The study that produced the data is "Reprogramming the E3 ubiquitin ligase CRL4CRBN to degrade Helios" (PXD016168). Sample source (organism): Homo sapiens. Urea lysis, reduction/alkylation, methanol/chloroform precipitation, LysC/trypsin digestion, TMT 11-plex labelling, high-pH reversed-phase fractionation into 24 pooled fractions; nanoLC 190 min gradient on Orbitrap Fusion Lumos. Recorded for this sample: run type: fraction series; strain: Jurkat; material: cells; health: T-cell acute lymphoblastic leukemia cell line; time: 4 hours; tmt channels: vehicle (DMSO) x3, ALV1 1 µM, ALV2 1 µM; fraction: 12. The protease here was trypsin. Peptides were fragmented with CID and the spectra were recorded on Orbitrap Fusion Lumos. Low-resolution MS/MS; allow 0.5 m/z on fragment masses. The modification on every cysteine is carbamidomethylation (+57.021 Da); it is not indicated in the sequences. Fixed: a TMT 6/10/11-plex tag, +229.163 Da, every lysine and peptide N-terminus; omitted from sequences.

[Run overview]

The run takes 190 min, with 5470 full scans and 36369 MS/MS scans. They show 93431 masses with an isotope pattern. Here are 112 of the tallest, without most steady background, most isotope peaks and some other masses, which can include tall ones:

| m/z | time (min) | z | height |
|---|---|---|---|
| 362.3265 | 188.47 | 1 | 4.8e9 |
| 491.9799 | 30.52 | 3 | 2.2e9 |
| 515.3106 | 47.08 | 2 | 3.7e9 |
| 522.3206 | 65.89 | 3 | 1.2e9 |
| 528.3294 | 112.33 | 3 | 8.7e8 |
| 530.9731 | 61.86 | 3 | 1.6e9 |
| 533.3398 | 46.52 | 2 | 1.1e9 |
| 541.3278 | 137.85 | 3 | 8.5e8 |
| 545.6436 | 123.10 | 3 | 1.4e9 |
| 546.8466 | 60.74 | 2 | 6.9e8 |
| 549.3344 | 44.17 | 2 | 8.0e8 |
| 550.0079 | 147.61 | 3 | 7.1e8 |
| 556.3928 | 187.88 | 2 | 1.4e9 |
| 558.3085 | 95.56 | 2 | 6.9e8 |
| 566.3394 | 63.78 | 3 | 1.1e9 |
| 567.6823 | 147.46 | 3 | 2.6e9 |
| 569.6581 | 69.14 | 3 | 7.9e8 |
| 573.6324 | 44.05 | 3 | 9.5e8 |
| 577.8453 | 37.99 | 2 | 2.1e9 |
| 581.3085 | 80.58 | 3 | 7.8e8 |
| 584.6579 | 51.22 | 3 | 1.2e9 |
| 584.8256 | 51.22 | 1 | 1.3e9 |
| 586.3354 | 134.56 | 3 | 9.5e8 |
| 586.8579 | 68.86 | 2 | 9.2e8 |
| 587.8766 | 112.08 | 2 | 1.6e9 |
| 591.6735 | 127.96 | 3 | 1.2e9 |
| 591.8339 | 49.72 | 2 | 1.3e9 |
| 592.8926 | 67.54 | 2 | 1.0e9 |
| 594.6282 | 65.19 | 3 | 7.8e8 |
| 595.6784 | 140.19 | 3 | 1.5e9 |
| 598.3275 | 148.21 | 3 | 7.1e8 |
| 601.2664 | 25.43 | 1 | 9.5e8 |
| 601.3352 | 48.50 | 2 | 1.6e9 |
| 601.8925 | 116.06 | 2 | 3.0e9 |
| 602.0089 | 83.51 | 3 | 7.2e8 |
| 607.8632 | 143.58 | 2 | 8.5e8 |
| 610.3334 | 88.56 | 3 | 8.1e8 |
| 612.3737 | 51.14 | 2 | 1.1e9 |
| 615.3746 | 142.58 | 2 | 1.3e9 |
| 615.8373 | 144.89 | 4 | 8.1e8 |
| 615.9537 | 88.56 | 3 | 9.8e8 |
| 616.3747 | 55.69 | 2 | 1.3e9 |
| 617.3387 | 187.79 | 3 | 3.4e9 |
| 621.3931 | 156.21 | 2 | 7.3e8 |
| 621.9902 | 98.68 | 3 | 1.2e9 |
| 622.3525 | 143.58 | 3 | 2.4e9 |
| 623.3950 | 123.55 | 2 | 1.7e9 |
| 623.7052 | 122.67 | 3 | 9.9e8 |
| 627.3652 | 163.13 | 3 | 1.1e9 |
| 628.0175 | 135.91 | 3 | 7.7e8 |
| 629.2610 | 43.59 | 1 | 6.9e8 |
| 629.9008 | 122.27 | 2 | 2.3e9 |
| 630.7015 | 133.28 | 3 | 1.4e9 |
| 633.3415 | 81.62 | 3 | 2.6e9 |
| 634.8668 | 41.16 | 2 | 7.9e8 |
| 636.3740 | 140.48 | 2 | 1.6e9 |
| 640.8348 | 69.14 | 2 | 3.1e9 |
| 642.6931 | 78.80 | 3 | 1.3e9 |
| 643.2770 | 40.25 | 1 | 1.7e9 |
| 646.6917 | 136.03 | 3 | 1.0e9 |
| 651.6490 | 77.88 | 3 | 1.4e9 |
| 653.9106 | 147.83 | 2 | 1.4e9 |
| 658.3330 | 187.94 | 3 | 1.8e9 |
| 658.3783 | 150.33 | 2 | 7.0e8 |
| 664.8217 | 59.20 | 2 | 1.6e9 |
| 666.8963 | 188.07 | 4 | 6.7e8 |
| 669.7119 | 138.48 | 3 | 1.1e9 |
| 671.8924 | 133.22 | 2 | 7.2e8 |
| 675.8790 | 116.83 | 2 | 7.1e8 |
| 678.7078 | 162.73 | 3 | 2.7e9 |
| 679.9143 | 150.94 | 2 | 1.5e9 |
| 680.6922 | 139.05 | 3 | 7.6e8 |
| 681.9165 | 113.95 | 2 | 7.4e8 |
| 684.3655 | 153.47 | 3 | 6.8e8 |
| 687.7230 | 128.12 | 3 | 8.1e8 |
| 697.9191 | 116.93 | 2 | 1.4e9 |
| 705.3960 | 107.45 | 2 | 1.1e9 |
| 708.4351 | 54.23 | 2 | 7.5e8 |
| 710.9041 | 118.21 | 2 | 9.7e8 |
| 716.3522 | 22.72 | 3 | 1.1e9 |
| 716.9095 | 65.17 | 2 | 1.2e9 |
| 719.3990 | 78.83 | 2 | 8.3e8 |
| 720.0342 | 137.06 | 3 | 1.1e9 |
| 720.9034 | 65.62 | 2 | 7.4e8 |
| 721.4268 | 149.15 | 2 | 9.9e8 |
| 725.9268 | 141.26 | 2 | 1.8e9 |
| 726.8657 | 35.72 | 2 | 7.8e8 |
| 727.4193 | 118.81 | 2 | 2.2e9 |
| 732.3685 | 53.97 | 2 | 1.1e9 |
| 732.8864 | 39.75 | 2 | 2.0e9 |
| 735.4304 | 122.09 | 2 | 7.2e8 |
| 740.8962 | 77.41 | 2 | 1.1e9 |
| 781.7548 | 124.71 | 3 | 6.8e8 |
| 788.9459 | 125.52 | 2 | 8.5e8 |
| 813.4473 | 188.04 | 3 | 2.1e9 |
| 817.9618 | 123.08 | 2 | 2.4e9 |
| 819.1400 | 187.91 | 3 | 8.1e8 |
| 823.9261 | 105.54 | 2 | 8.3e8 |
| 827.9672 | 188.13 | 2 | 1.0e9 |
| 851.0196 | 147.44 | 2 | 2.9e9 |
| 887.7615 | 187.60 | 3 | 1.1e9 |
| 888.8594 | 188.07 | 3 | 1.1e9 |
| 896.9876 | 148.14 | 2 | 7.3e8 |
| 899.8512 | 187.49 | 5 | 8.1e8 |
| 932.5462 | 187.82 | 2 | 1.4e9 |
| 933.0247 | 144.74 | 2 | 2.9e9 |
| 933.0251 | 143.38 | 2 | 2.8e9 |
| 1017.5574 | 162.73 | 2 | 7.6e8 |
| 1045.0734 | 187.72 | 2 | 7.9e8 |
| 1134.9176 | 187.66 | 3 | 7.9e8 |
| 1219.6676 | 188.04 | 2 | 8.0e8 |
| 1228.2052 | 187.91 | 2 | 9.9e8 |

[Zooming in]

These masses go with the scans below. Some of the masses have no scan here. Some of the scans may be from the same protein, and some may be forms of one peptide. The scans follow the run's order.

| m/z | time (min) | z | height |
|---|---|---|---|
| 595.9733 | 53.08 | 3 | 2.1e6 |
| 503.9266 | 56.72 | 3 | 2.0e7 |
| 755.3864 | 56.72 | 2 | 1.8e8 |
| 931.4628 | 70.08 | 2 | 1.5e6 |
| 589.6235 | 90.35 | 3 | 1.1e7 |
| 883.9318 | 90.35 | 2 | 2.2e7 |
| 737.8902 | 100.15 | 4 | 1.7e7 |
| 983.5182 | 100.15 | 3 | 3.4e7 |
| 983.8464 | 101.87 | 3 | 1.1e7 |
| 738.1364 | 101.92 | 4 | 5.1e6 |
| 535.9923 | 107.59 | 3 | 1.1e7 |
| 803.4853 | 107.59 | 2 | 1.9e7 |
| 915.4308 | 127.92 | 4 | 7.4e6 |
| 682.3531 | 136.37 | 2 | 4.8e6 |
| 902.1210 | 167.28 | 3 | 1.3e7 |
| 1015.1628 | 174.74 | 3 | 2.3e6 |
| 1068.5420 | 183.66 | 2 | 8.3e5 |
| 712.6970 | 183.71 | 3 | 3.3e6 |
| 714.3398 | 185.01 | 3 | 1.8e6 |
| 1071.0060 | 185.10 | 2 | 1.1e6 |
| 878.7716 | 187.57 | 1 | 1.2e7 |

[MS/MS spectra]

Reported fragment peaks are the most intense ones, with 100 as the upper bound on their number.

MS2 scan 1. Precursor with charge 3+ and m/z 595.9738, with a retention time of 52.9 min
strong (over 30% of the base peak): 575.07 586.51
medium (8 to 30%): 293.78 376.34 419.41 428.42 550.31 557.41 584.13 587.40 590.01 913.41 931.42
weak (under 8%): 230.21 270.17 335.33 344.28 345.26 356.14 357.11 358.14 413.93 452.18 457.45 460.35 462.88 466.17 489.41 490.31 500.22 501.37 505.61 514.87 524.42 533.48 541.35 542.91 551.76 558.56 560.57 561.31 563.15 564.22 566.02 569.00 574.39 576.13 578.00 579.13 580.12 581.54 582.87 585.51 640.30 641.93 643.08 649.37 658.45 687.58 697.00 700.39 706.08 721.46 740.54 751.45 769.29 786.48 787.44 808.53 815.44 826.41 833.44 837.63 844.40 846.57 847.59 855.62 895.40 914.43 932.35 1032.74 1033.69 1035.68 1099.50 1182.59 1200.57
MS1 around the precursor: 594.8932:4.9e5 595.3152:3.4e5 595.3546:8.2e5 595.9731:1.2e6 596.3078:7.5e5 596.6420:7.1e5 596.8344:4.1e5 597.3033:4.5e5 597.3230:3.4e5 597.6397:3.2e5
Labelled peaks:
y1 +K: 376.34
y2 +L: 489.41
y3 +P: 586.51
y3^2: 293.78
y4 +T: 687.58
y4^2: 344.28
y6^2 +PA: 428.42
b7: 931.42
b8^2 +P: 514.87
b9 +A: 1099.50
b9^2: 550.31
b10 +T: 1200.57
b12^2 +PL: 706.08
y6-H2O^2: 419.41
y10-H2O^2: 585.51
b7-H3PO4: 833.44
b7-H2O: 913.41
b9-H2O^2: 541.35
b10-H2O: 1182.59
b10-H3PO4^2: 551.76
b11-H2O^2: 640.30
b12-H2O^2: 697.00
parent-H2O^3: 590.01
y2 M+1: 490.31
y3 M+1: 587.40
b7-H2O M+1: 914.43
b7 M+1: 932.35
Putative peptide: SS[Phospho]DTSGSPATPLK, probability 50%; S[Phospho]SDTSGSPATPLK, probability 25%; SSDT[Phospho]SGSPATPLK, probability 15%; SSDTS[Phospho]GSPATPLK, probability 10%
Source protein: Amyloid beta A4 precursor protein-binding family B member 1-interacting protein (APBB1IP, Q7Z5R6)

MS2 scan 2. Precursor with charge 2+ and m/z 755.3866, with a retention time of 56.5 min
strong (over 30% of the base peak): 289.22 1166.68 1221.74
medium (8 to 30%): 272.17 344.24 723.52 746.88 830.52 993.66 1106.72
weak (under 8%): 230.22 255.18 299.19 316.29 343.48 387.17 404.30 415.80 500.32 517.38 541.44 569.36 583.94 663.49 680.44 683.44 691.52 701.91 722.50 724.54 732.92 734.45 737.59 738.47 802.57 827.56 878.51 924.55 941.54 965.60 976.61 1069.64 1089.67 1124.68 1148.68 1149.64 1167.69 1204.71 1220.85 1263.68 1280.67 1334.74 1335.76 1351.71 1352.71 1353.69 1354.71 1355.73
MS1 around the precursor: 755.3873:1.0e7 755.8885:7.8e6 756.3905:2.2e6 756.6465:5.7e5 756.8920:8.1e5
Labelled peaks:
y2 +NR: 289.22
y3 +D: 404.30
y4 +L: 517.38
y5 +Y: 680.44
y6 +F: 827.56
y7 +N: 941.54
y9 +PQ: 1166.68
b1 +N: 344.24
b3 +PQ: 569.36
b4 +N: 683.44
b5 +F: 830.52
b6 +Y: 993.66
b7 +L: 1106.72
b8 +D: 1221.74
b9 +N: 1335.76
y2-NH3: 272.17
y9-NH3: 1149.64
b8-NH3: 1204.71
a1: 316.29
a5: 802.57
y9 M+1: 1167.69
Putative peptide: NPQNFYLDNR, probability 99%
Source protein: Amyloid beta A4 precursor protein-binding family B member 1-interacting protein (APBB1IP, Q7Z5R6)

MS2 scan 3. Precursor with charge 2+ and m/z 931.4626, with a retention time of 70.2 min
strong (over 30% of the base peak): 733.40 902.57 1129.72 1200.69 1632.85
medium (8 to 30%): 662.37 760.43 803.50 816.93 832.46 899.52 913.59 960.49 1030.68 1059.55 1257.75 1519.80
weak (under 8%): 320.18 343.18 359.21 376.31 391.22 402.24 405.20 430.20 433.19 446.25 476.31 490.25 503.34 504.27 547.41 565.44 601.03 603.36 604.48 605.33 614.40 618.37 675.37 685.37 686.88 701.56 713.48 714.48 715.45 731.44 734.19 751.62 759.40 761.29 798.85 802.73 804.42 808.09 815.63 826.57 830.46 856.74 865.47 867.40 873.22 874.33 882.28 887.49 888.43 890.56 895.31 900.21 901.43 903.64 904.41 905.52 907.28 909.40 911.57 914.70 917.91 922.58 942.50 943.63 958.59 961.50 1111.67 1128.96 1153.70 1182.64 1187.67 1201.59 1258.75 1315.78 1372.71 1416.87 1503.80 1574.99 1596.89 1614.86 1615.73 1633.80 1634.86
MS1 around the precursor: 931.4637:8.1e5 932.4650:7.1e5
Labelled peaks:
y3 +LPN: 343.18
y6 +GDM[Oxidation]: 662.37
y7 +A: 733.40
y8 +V: 832.46
y9 +Q: 960.49
y10 +V: 1059.55
y11 +Q: 1187.67
y13 +GA: 1315.78
y14 +T: 1416.87
y15 +S: 1503.80
b1 +E: 359.21
b3 +ST: 547.41
b5 +GA: 675.37
b6 +Q: 803.50
b7 +V: 902.57
b8 +Q: 1030.68
b9 +V: 1129.72
b10 +A: 1200.69
b11 +G: 1257.75
b12 +D: 1372.71
b13 +M[Oxidation]: 1519.80
b14 +L: 1632.85
y7-H2O: 715.45
b14-H2O: 1614.86
b6 M+1: 804.42
b7 M+1: 903.64
y9 M+1: 961.50
b10 M+1: 1201.59
b14-H2O M+1: 1615.73
b14 M+1: 1633.80
Putative peptide: ESTGAQVQVAGDM[Oxidation]LPN, probability 99%
Source protein: Poly(rC)-binding protein 1 (PCBP1, Q15365) (or a close relative)

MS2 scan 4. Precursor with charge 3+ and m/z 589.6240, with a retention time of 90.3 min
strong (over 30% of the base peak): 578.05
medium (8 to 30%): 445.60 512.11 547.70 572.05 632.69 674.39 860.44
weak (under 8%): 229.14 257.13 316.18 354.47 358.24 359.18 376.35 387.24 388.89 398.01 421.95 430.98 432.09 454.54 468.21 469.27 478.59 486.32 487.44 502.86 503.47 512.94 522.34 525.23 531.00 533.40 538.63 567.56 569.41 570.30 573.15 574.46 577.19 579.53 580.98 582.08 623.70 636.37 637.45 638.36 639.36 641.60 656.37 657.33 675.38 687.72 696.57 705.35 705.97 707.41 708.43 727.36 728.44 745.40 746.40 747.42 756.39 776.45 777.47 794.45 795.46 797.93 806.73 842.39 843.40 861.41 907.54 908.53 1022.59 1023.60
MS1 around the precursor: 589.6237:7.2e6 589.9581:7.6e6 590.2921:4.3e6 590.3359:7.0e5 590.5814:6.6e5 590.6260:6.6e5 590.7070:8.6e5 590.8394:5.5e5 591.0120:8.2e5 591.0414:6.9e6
Labelled peaks:
y3 +TTH: 358.24
y4 +Q: 486.32
y6 +ST: 674.39
y7 +A: 745.40
y8 +D: 860.44
y9^2 +L: 487.44
y10^2 +S: 531.00
b4: 707.41
b5 +S: 794.45
b7^2 +LD: 512.11
b8^2 +A: 547.70
y5-H2O: 569.41
y8-H2O: 842.39
b5-H2O: 776.45
b10-H2O^2: 632.69
Putative peptide: GYWASLDASTQTTH, probability 99%
Source protein: Poly(rC)-binding protein 1 (PCBP1, Q15365)

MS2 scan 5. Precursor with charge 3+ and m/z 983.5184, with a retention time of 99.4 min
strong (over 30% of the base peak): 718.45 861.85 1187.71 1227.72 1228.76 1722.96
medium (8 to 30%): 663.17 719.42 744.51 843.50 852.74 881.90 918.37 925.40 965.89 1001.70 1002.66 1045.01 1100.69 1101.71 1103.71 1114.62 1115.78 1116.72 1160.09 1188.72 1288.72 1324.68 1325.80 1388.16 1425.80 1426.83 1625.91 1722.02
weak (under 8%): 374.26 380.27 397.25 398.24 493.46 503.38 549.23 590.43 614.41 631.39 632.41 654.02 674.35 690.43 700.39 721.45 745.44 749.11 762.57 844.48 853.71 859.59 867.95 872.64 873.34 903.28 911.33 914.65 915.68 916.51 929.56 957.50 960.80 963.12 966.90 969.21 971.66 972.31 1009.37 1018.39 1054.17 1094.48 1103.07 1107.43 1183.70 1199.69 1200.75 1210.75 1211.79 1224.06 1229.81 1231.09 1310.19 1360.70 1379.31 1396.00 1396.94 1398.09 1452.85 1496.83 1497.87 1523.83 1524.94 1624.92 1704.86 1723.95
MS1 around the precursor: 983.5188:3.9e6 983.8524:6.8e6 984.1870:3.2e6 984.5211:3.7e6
Labelled peaks:
y3 +AQR: 374.26
y4 +E: 503.38
y5 +Q: 631.39
y6 +L: 744.51
y7 +V: 843.50
y8 +A: 914.65
y9 +S: 1001.70
y10 +V: 1100.69
y11 +S: 1187.71
y13 +TH: 1425.80
y14 +A: 1496.83
y14^2: 749.11
y16 +PQ: 1722.02
y16^2: 861.85
y17^2 +I: 918.37
b4: 590.43
b5 +Q: 718.45
b7 +PN: 929.56
b9 +GQ: 1114.62
b10 +I: 1227.72
b12 +PQ: 1452.85
b13 +A: 1523.83
b13^2: 762.57
b15^2 +TH: 881.90
b16^2 +S: 925.40
b21^2: 1160.09
b25^2: 1388.16
y16-H2O^2: 852.74
b10-NH3: 1210.75
a5: 690.43
a10: 1199.69
y12^2 or b11^2: 663.17
b17-H2O^2 or b17-NH3^2: 965.89
b19-H2O^2 or b19-NH3^2: 1045.01
y12 or b11: 1324.68
y5 M+1: 632.41
b5 M+1: 719.42
y6 M+1: 745.44
y7 M+1: 844.48
y9 M+1: 1002.66
y10 M+1: 1101.71
b9 M+1: 1115.78
y11 M+1: 1188.72
b10-NH3 M+1: 1211.79
b10 M+1: 1228.76
b13 M+1: 1524.94
Putative peptide: TGTTQPNGQIPQATHSVSAVLQEAQR, probability 99%
Source protein: Amyloid beta A4 precursor protein-binding family B member 1-interacting protein (APBB1IP, Q7Z5R6)

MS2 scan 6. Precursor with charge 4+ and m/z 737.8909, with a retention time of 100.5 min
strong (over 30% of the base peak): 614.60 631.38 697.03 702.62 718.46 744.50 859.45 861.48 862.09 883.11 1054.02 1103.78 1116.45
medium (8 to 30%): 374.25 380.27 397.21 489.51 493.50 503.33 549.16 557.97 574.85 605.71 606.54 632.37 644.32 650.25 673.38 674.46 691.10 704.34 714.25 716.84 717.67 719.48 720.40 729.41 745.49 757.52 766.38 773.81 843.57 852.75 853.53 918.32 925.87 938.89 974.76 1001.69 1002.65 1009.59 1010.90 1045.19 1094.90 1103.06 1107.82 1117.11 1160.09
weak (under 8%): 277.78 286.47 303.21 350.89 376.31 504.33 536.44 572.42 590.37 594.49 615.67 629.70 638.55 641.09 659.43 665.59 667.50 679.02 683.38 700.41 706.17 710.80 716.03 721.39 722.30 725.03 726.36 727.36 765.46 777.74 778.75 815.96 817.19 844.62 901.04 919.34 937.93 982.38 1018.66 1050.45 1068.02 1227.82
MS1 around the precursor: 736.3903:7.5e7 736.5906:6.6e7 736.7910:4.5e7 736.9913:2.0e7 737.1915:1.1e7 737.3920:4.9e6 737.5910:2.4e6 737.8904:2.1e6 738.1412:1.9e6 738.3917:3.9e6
Same neutral mass as scan 5, in a different charge state. Shared peaks include that scan's y3, y4, y5, y6, y7, y9, y16^2 and y17^2.
Labelled peaks:
y3 +AQR: 374.25
y4 +E: 503.33
y5 +Q: 631.38
y6 +L: 744.50
y7 +V: 843.57
y9 +SA: 1001.69
y16^2: 861.48
y16^3: 574.85
y17^2 +I: 918.32
y19^2 +GQ: 1010.90
y21^2 +PN: 1116.45
b3 +TGT: 489.51
b4 +T: 590.37
b5 +Q: 718.46
b10: 1227.82
b10^2: 614.60
b17^2: 974.76
b19^2 +SA: 1054.02
b20^2 +V: 1103.06
b21^2 +L: 1160.09
y6-H2O: 726.36
b4-H2O: 572.42
b5-H2O: 700.41
y4 M+1: 504.33
y5 M+1: 632.37
b5 M+1: 719.48
y6 M+1: 745.49
y7 M+1: 844.62
y9 M+1: 1002.65
Putative peptide: TGTTQPNGQIPQATHSVSAVLQEAQR, probability 99%
Source protein: Amyloid beta A4 precursor protein-binding family B member 1-interacting protein (APBB1IP, Q7Z5R6)

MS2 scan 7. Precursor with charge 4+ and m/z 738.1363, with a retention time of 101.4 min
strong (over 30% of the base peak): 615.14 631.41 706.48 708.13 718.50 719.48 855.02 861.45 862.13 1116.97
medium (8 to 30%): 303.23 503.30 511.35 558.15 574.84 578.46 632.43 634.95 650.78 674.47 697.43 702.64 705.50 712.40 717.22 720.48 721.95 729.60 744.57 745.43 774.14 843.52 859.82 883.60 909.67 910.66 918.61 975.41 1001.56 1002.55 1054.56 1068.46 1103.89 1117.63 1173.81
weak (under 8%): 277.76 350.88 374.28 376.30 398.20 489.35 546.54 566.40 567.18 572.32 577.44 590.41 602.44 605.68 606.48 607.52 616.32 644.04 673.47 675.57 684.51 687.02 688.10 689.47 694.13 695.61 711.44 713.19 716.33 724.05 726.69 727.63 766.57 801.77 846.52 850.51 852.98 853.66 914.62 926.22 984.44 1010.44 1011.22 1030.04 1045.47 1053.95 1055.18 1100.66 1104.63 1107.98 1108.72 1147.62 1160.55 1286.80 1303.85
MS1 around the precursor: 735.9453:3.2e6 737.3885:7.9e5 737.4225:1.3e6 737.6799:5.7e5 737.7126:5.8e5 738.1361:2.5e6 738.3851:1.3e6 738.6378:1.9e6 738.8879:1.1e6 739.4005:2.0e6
Against scan 6, this peptide measures about 0.98 Da heavier. Shared peaks include that scan's y3, y4, y5, y6, y7, y9, y16^2 and y16^3.
Labelled peaks:
y2 +QR: 303.23
y3 +A: 374.28
y4 +E: 503.30
y5 +Q: 631.41
y6 +L: 744.57
y7 +V: 843.52
y8 +A: 914.62
y9 +S: 1001.56
y10 +V: 1100.66
y16^2: 861.45
y16^3: 574.84
y19^3 +GQI: 674.47
y20^2 +N[Deamidated]: 1068.46
y21^2 +P: 1116.97
y24^3 +TTQ: 855.02
b3 +TGT: 489.35
b4 +T: 590.41
b5 +Q: 718.50
b10^2: 615.14
b17^2: 975.41
b20^2 +SAV: 1103.89
y5 M+1: 632.43
b5 M+1: 719.48
y6 M+1: 745.43
y9 M+1: 1002.55
Putative peptide: TGTTQPN[Deamidated]GQIPQATHSVSAVLQEAQR, probability 85%; something else, probability 15%
Source protein: Amyloid beta A4 precursor protein-binding family B member 1-interacting protein (APBB1IP, Q7Z5R6)

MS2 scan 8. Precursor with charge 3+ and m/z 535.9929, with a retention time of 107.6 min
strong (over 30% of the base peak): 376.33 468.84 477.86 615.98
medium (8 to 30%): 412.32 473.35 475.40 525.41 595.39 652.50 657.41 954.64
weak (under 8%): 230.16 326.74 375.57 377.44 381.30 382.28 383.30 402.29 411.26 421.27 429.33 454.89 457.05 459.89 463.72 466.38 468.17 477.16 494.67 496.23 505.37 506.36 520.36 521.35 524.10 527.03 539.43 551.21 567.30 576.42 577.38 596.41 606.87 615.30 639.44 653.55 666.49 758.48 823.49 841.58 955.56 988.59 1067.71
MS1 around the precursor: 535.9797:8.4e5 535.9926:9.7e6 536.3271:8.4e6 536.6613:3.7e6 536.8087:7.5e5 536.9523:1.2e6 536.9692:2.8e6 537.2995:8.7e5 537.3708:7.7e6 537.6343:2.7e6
Labelled peaks:
y1 +K: 376.33
y2 +Y: 539.43
y3 +L: 652.50
y3^2: 326.74
y4^2 +L: 383.30
y6^2 +PS: 475.40
b3 +TAA: 473.35
b5 +PS: 657.41
b7 +PS: 841.58
b7^2: 421.27
b8 +L: 954.64
b8^2: 477.86
b9 +L: 1067.71
b10^2 +Y: 615.98
y2-H2O: 521.35
y6-H2O^2: 466.38
b5-H2O: 639.44
b7-H2O: 823.49
b7-H2O^2: 412.32
b8-H2O^2: 468.84
b9-H2O^2: 525.41
y1 M+1: 377.44
y3 M+1: 653.55
b8 M+1: 955.56
Putative peptide: TAAPSPSLLYK, probability 99%
Source protein: Death-inducer obliterator 1 (DIDO1, Q9BTC0)

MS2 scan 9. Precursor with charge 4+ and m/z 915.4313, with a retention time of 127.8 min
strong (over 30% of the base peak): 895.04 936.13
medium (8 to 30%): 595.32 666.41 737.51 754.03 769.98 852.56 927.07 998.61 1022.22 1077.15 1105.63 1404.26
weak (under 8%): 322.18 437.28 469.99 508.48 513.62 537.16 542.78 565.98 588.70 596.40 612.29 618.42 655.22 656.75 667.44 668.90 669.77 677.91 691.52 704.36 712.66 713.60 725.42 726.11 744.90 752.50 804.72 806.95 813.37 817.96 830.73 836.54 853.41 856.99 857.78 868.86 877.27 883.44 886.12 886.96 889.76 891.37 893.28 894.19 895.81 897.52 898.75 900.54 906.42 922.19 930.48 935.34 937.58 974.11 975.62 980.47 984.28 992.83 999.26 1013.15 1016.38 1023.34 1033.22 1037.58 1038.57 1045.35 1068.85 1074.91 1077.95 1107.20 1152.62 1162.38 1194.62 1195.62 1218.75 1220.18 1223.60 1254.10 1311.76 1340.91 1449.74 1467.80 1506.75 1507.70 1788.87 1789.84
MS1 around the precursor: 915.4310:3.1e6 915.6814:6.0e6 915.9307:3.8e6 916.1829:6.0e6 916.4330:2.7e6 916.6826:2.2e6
Labelled peaks:
y2 +FR: 322.18
y3 +D: 437.28
y4 +A: 508.48
y5 +S: 595.32
y6 +A: 666.41
y7 +W: 852.56
y9 +GQ: 1037.58
y11 +AD: 1223.60
y13 +PE: 1449.74
y13^2: 725.42
y14 +G: 1506.75
y14^2: 754.03
y17 +PGQ: 1788.87
y17^2: 895.04
y18^2 +A: 930.48
b10^2: 677.91
b11^2 +A: 713.60
b12^2 +L: 769.98
b14^2 +SS: 856.99
b15^2 +S: 900.54
b16^2 +A: 936.13
b18^2 +PG: 1013.15
b19^2 +Q: 1077.15
b20^2 +G: 1105.63
b22^2 +PE: 1218.75
b23^2 +A: 1254.10
b24^2 +D: 1311.76
b26^2 +GQ: 1404.26
b6-H2O: 998.61
b16-H2O^2: 927.07
y5 M+1: 596.40
y6 M+1: 667.44
y7 M+1: 853.41
y9 M+1: 1038.57
y14 M+1: 1507.70
y17 M+1: 1789.84
Putative peptide: DRWEEAGPPSALSSSAPGQGPEADGQWASADFR, probability 99%
Source protein: Death-inducer obliterator 1 (DIDO1, Q9BTC0)

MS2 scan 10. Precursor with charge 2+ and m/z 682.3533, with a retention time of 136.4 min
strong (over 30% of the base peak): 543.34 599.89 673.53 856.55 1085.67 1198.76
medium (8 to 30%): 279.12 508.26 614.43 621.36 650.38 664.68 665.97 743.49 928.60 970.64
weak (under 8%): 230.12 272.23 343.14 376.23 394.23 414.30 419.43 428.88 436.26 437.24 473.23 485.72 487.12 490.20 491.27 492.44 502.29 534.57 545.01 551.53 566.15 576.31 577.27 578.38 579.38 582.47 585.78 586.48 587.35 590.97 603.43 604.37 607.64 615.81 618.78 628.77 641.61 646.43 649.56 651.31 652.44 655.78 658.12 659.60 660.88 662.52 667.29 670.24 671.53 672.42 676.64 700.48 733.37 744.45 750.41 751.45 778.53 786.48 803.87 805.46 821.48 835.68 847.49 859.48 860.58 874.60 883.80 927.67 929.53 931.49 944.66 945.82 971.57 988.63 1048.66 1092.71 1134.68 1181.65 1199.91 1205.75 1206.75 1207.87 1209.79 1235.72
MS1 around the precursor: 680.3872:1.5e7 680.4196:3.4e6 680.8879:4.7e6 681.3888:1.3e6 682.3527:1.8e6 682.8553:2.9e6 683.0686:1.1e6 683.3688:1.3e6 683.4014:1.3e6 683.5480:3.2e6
Labelled peaks:
y2 +LM[Oxidation]: 279.12
y3 +D: 394.23
y4 +N: 508.26
y5 +L: 621.36
y6 +E: 750.41
y7 +A: 821.48
b2 +AL: 414.30
b3 +E: 543.34
b4 +A: 614.43
b5 +E: 743.49
b6 +L: 856.55
b7 +N: 970.64
b8 +D: 1085.67
b9 +L: 1198.76
y3-H2O: 376.23
y4-H2O: 490.20
y5-H2O: 603.43
y5-NH3: 604.37
b9-NH3: 1181.65
a4: 586.48
parent-H2O^2: 673.53
b5 M+1: 744.45
y6 M+1: 751.45
b7 M+1: 971.57
b9 M+1: 1199.91
Putative peptide: ALEAELNDLM[Oxidation], probability 99%
Source protein: RNA polymerase II subunit A C-terminal domain phosphatase (CTDP1, Q9Y5B0)

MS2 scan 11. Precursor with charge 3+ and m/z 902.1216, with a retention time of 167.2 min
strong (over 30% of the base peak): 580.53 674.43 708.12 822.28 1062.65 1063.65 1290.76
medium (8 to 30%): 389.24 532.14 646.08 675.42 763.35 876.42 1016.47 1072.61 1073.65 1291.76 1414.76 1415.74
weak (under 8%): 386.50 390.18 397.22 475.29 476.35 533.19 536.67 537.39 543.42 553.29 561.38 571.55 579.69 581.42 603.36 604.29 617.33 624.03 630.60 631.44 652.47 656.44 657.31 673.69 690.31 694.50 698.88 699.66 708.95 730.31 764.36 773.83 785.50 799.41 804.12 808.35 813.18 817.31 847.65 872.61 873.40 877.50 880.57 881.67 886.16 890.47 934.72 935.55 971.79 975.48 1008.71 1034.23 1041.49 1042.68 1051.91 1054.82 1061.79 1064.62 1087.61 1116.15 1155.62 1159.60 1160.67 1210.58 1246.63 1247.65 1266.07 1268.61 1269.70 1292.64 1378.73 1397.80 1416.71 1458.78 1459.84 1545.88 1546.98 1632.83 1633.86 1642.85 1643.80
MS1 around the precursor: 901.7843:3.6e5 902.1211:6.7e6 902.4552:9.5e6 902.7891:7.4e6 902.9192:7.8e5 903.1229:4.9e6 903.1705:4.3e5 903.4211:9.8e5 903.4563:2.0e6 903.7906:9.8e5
Labelled peaks:
y6: 603.36
y7 +C: 763.35
y8 +I: 876.42
y10 +PV: 1072.61
y11^2 +S: 580.53
y12 +S: 1246.63
y12^2: 624.03
y14 +PA: 1414.76
y14^2: 708.12
y16 +PM: 1642.85
y16^2: 822.28
y17^2 +Q: 886.16
y19^2 +PY: 1016.47
b3 +VMT: 561.38
b4 +I: 674.43
b7 +PYQ: 1062.65
b9 +PM: 1290.76
b9^2: 646.08
b11 +PA: 1458.78
b12 +S: 1545.88
b13 +S: 1632.83
y14-H2O^2: 698.88
b4-H2O: 656.44
y5 or b7^2: 532.14
y6 M+1: 604.29
b4-H2O M+1: 657.31
b4 M+1: 675.42
y7 M+1: 764.36
y8 M+1: 877.50
b7 M+1: 1063.65
b9 M+1: 1291.76
b11 M+1: 1459.84
b12 M+1: 1546.98
y16 M+1: 1643.80
Putative peptide: VMTIPYQPMPASSPVICAGGQDR, probability 99%
Source protein: Poly(rC)-binding protein 1 (PCBP1, Q15365)

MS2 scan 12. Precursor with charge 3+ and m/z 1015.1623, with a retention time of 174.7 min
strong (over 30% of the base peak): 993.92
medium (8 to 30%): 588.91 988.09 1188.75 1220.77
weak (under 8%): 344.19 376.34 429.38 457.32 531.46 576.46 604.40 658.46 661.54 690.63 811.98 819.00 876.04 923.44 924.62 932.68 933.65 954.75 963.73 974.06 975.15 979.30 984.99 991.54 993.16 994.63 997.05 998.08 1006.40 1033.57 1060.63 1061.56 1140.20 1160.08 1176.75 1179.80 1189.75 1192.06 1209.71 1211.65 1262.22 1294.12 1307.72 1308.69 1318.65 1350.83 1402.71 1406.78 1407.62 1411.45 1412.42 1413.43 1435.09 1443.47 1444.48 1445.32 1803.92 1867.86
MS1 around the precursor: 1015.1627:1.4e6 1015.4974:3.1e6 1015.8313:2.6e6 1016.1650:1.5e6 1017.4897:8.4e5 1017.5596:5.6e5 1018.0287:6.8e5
Labelled peaks:
y3 +VWK: 661.54
y6^2 +RED: 531.46
y7^2 +D: 588.91
y18^2: 1220.77
y19^2 +F: 1294.12
b2 +NL: 457.32
b3 +F: 604.40
b7: 1033.57
b14: 1867.86
b18^2: 1192.06
Putative peptide: NLFPCGDSM[Oxidation]VCIIDDREDVWK, probability 90%
Source protein: RNA polymerase II subunit A C-terminal domain phosphatase (CTDP1, Q9Y5B0)

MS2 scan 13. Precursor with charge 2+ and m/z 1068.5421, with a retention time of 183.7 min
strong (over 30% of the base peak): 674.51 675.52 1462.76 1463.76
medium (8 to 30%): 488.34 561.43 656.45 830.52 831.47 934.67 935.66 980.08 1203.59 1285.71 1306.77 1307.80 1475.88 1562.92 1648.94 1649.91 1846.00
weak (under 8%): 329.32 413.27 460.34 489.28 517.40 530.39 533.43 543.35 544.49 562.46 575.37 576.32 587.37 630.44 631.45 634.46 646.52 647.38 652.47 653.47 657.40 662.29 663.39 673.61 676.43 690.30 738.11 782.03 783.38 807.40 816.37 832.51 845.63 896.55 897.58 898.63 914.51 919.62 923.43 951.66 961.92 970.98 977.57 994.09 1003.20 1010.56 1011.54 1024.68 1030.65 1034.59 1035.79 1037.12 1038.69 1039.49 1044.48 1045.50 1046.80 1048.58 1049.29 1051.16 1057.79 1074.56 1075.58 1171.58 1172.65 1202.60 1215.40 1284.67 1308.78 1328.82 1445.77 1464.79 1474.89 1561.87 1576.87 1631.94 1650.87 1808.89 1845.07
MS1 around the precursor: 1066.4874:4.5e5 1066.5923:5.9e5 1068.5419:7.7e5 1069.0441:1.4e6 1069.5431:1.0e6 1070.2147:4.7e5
Labelled peaks:
y4: 488.34
y5 +S: 575.37
y6 +S: 662.29
y8 +PA: 830.52
y11 +QPM[Oxidation]: 1202.60
y13 +PY: 1462.76
b1 +V: 329.32
b2 +M: 460.34
b3 +T: 561.43
b4 +I: 674.51
b6 +PY: 934.67
b9 +QPM[Oxidation]: 1306.77
b11 +PA: 1474.89
b12 +S: 1561.87
b13 +S: 1648.94
b15 +PV: 1845.07
b3-H2O: 543.35
b4-H2O: 656.45
b7-NH3: 1045.50
b13-NH3: 1631.94
a4: 646.52
a7: 1034.59
b3-H2O M+1: 544.49
b3 M+1: 562.46
y5 M+1: 576.32
b4-H2O M+1: 657.40
y6 M+1: 663.39
b4 M+1: 675.52
Putative peptide: VMTIPYQPM[Oxidation]PASSPVIC, probability 99%
Source protein: Poly(rC)-binding protein 1 (PCBP1, Q15365)

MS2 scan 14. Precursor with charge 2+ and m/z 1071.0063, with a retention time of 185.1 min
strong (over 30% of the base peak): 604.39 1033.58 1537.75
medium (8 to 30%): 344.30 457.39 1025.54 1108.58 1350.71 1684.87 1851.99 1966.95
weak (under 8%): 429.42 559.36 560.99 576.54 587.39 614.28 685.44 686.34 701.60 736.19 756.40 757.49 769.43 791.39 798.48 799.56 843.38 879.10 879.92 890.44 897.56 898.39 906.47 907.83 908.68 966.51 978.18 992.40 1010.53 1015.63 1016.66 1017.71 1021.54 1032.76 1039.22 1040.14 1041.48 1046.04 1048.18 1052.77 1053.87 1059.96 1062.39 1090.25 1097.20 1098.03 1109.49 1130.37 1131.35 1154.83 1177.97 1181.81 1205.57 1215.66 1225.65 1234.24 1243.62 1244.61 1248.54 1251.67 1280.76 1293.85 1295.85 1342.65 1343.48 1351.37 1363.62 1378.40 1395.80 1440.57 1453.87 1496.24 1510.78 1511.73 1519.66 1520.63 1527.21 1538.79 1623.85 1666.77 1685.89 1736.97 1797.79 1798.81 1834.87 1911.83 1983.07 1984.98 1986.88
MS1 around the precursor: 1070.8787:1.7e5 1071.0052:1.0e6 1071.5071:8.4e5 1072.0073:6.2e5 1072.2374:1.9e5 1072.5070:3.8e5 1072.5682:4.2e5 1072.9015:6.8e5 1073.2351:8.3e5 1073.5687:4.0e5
Relative to scan 12, the neutral mass is about 902.47 Da lighter. The peaks in common include that scan's b2, b3 and b7. Shifted by that mass, divided by the ion's charge: that scan's y18^2 to 769.43 (y13^2 here).
Labelled peaks:
y6: 791.39
y8 +MV: 1021.54
y9 +S: 1108.58
y11 +GD: 1280.76
y13 +PC: 1537.75
y13^2: 769.43
y14 +F: 1684.87
y15 +L: 1797.79
b1 +N: 344.30
b2 +L: 457.39
b3 +F: 604.39
b7: 1033.58
b9 +SM: 1251.67
b10 +V: 1350.71
b11 +C: 1510.78
b12 +I: 1623.85
b13 +I: 1736.97
b14 +D: 1851.99
b15 +D: 1966.95
y10-H2O: 1205.57
y13-H2O: 1519.66
y14-H2O: 1666.77
b3-NH3: 587.39
b7-H2O: 1015.63
b7-NH3: 1016.66
b14-NH3: 1834.87
a2: 429.42
a3: 576.54
b7-NH3 M+1: 1017.71
y9 M+1: 1109.49
b11 M+1: 1511.73
y13 M+1: 1538.79
y14 M+1: 1685.89
y15 M+1: 1798.81
Putative peptide: NLFPCGDSMVCIIDDR, probability 99%
Source protein: RNA polymerase II subunit A C-terminal domain phosphatase (CTDP1, Q9Y5B0)

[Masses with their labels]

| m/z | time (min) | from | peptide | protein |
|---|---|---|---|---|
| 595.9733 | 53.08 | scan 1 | SS[Phospho]DTSGSPATPLK (site uncertain) | APBB1IP |
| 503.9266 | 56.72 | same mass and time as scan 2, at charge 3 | NPQNFYLDNR | APBB1IP |
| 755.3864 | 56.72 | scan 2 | NPQNFYLDNR | APBB1IP |
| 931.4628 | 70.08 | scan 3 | ESTGAQVQVAGDM[Oxidation]LPN | PCBP1 (or a close relative) |
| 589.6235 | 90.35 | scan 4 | GYWASLDASTQTTH | PCBP1 |
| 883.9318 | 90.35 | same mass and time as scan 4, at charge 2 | GYWASLDASTQTTH | PCBP1 |
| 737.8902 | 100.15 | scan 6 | TGTTQPNGQIPQATHSVSAVLQEAQR | APBB1IP |
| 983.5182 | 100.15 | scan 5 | TGTTQPNGQIPQATHSVSAVLQEAQR | APBB1IP |
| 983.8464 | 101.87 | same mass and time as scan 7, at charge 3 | TGTTQPN[Deamidated]GQIPQATHSVSAVLQEAQR | APBB1IP |
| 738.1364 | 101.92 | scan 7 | TGTTQPN[Deamidated]GQIPQATHSVSAVLQEAQR | APBB1IP |
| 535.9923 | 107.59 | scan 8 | TAAPSPSLLYK | DIDO1 |
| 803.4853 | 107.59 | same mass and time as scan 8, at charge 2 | TAAPSPSLLYK | DIDO1 |
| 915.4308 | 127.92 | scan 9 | DRWEEAGPPSALSSSAPGQGPEADGQWASADFR | DIDO1 |
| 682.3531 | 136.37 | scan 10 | ALEAELNDLM[Oxidation] | CTDP1 |
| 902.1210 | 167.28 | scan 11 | VMTIPYQPMPASSPVICAGGQDR | PCBP1 |
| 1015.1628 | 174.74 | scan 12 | NLFPCGDSM[Oxidation]VCIIDDREDVWK | CTDP1 |
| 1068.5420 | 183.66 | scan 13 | VMTIPYQPM[Oxidation]PASSPVIC | PCBP1 |
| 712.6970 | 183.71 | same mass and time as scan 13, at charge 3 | VMTIPYQPM[Oxidation]PASSPVIC | PCBP1 |
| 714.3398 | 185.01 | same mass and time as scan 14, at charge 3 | NLFPCGDSMVCIIDDR | CTDP1 |
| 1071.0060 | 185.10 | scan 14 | NLFPCGDSMVCIIDDR | CTDP1 |
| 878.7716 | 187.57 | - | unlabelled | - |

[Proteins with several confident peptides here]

- Scans 1, 2, 5, 6 and 7: 3 peptides of Amyloid beta A4 precursor protein-binding family B member 1-interacting protein (APBB1IP, Q7Z5R6). These scans cover residues 269-278, 460-485 and 525-537 of its 666 residues.
- Scans 3, 4, 11 and 13: 4 peptides of Poly(rC)-binding protein 1 (PCBP1, Q15365). These scans cover residues 125-140, 178-200 and 269-282 of its 356 residues. 1 of the peptides could also come from a close relative.
- Scans 8 and 9: 2 peptides of Death-inducer obliterator 1 (DIDO1, Q9BTC0). These scans cover residues 519-529 and 2039-2071 of its 2240 residues.
- Scans 10, 12 and 14: 3 peptides of RNA polymerase II subunit A C-terminal domain phosphatase (CTDP1, Q9Y5B0). These scans cover residues 289-309 and 952-961 of its 961 residues.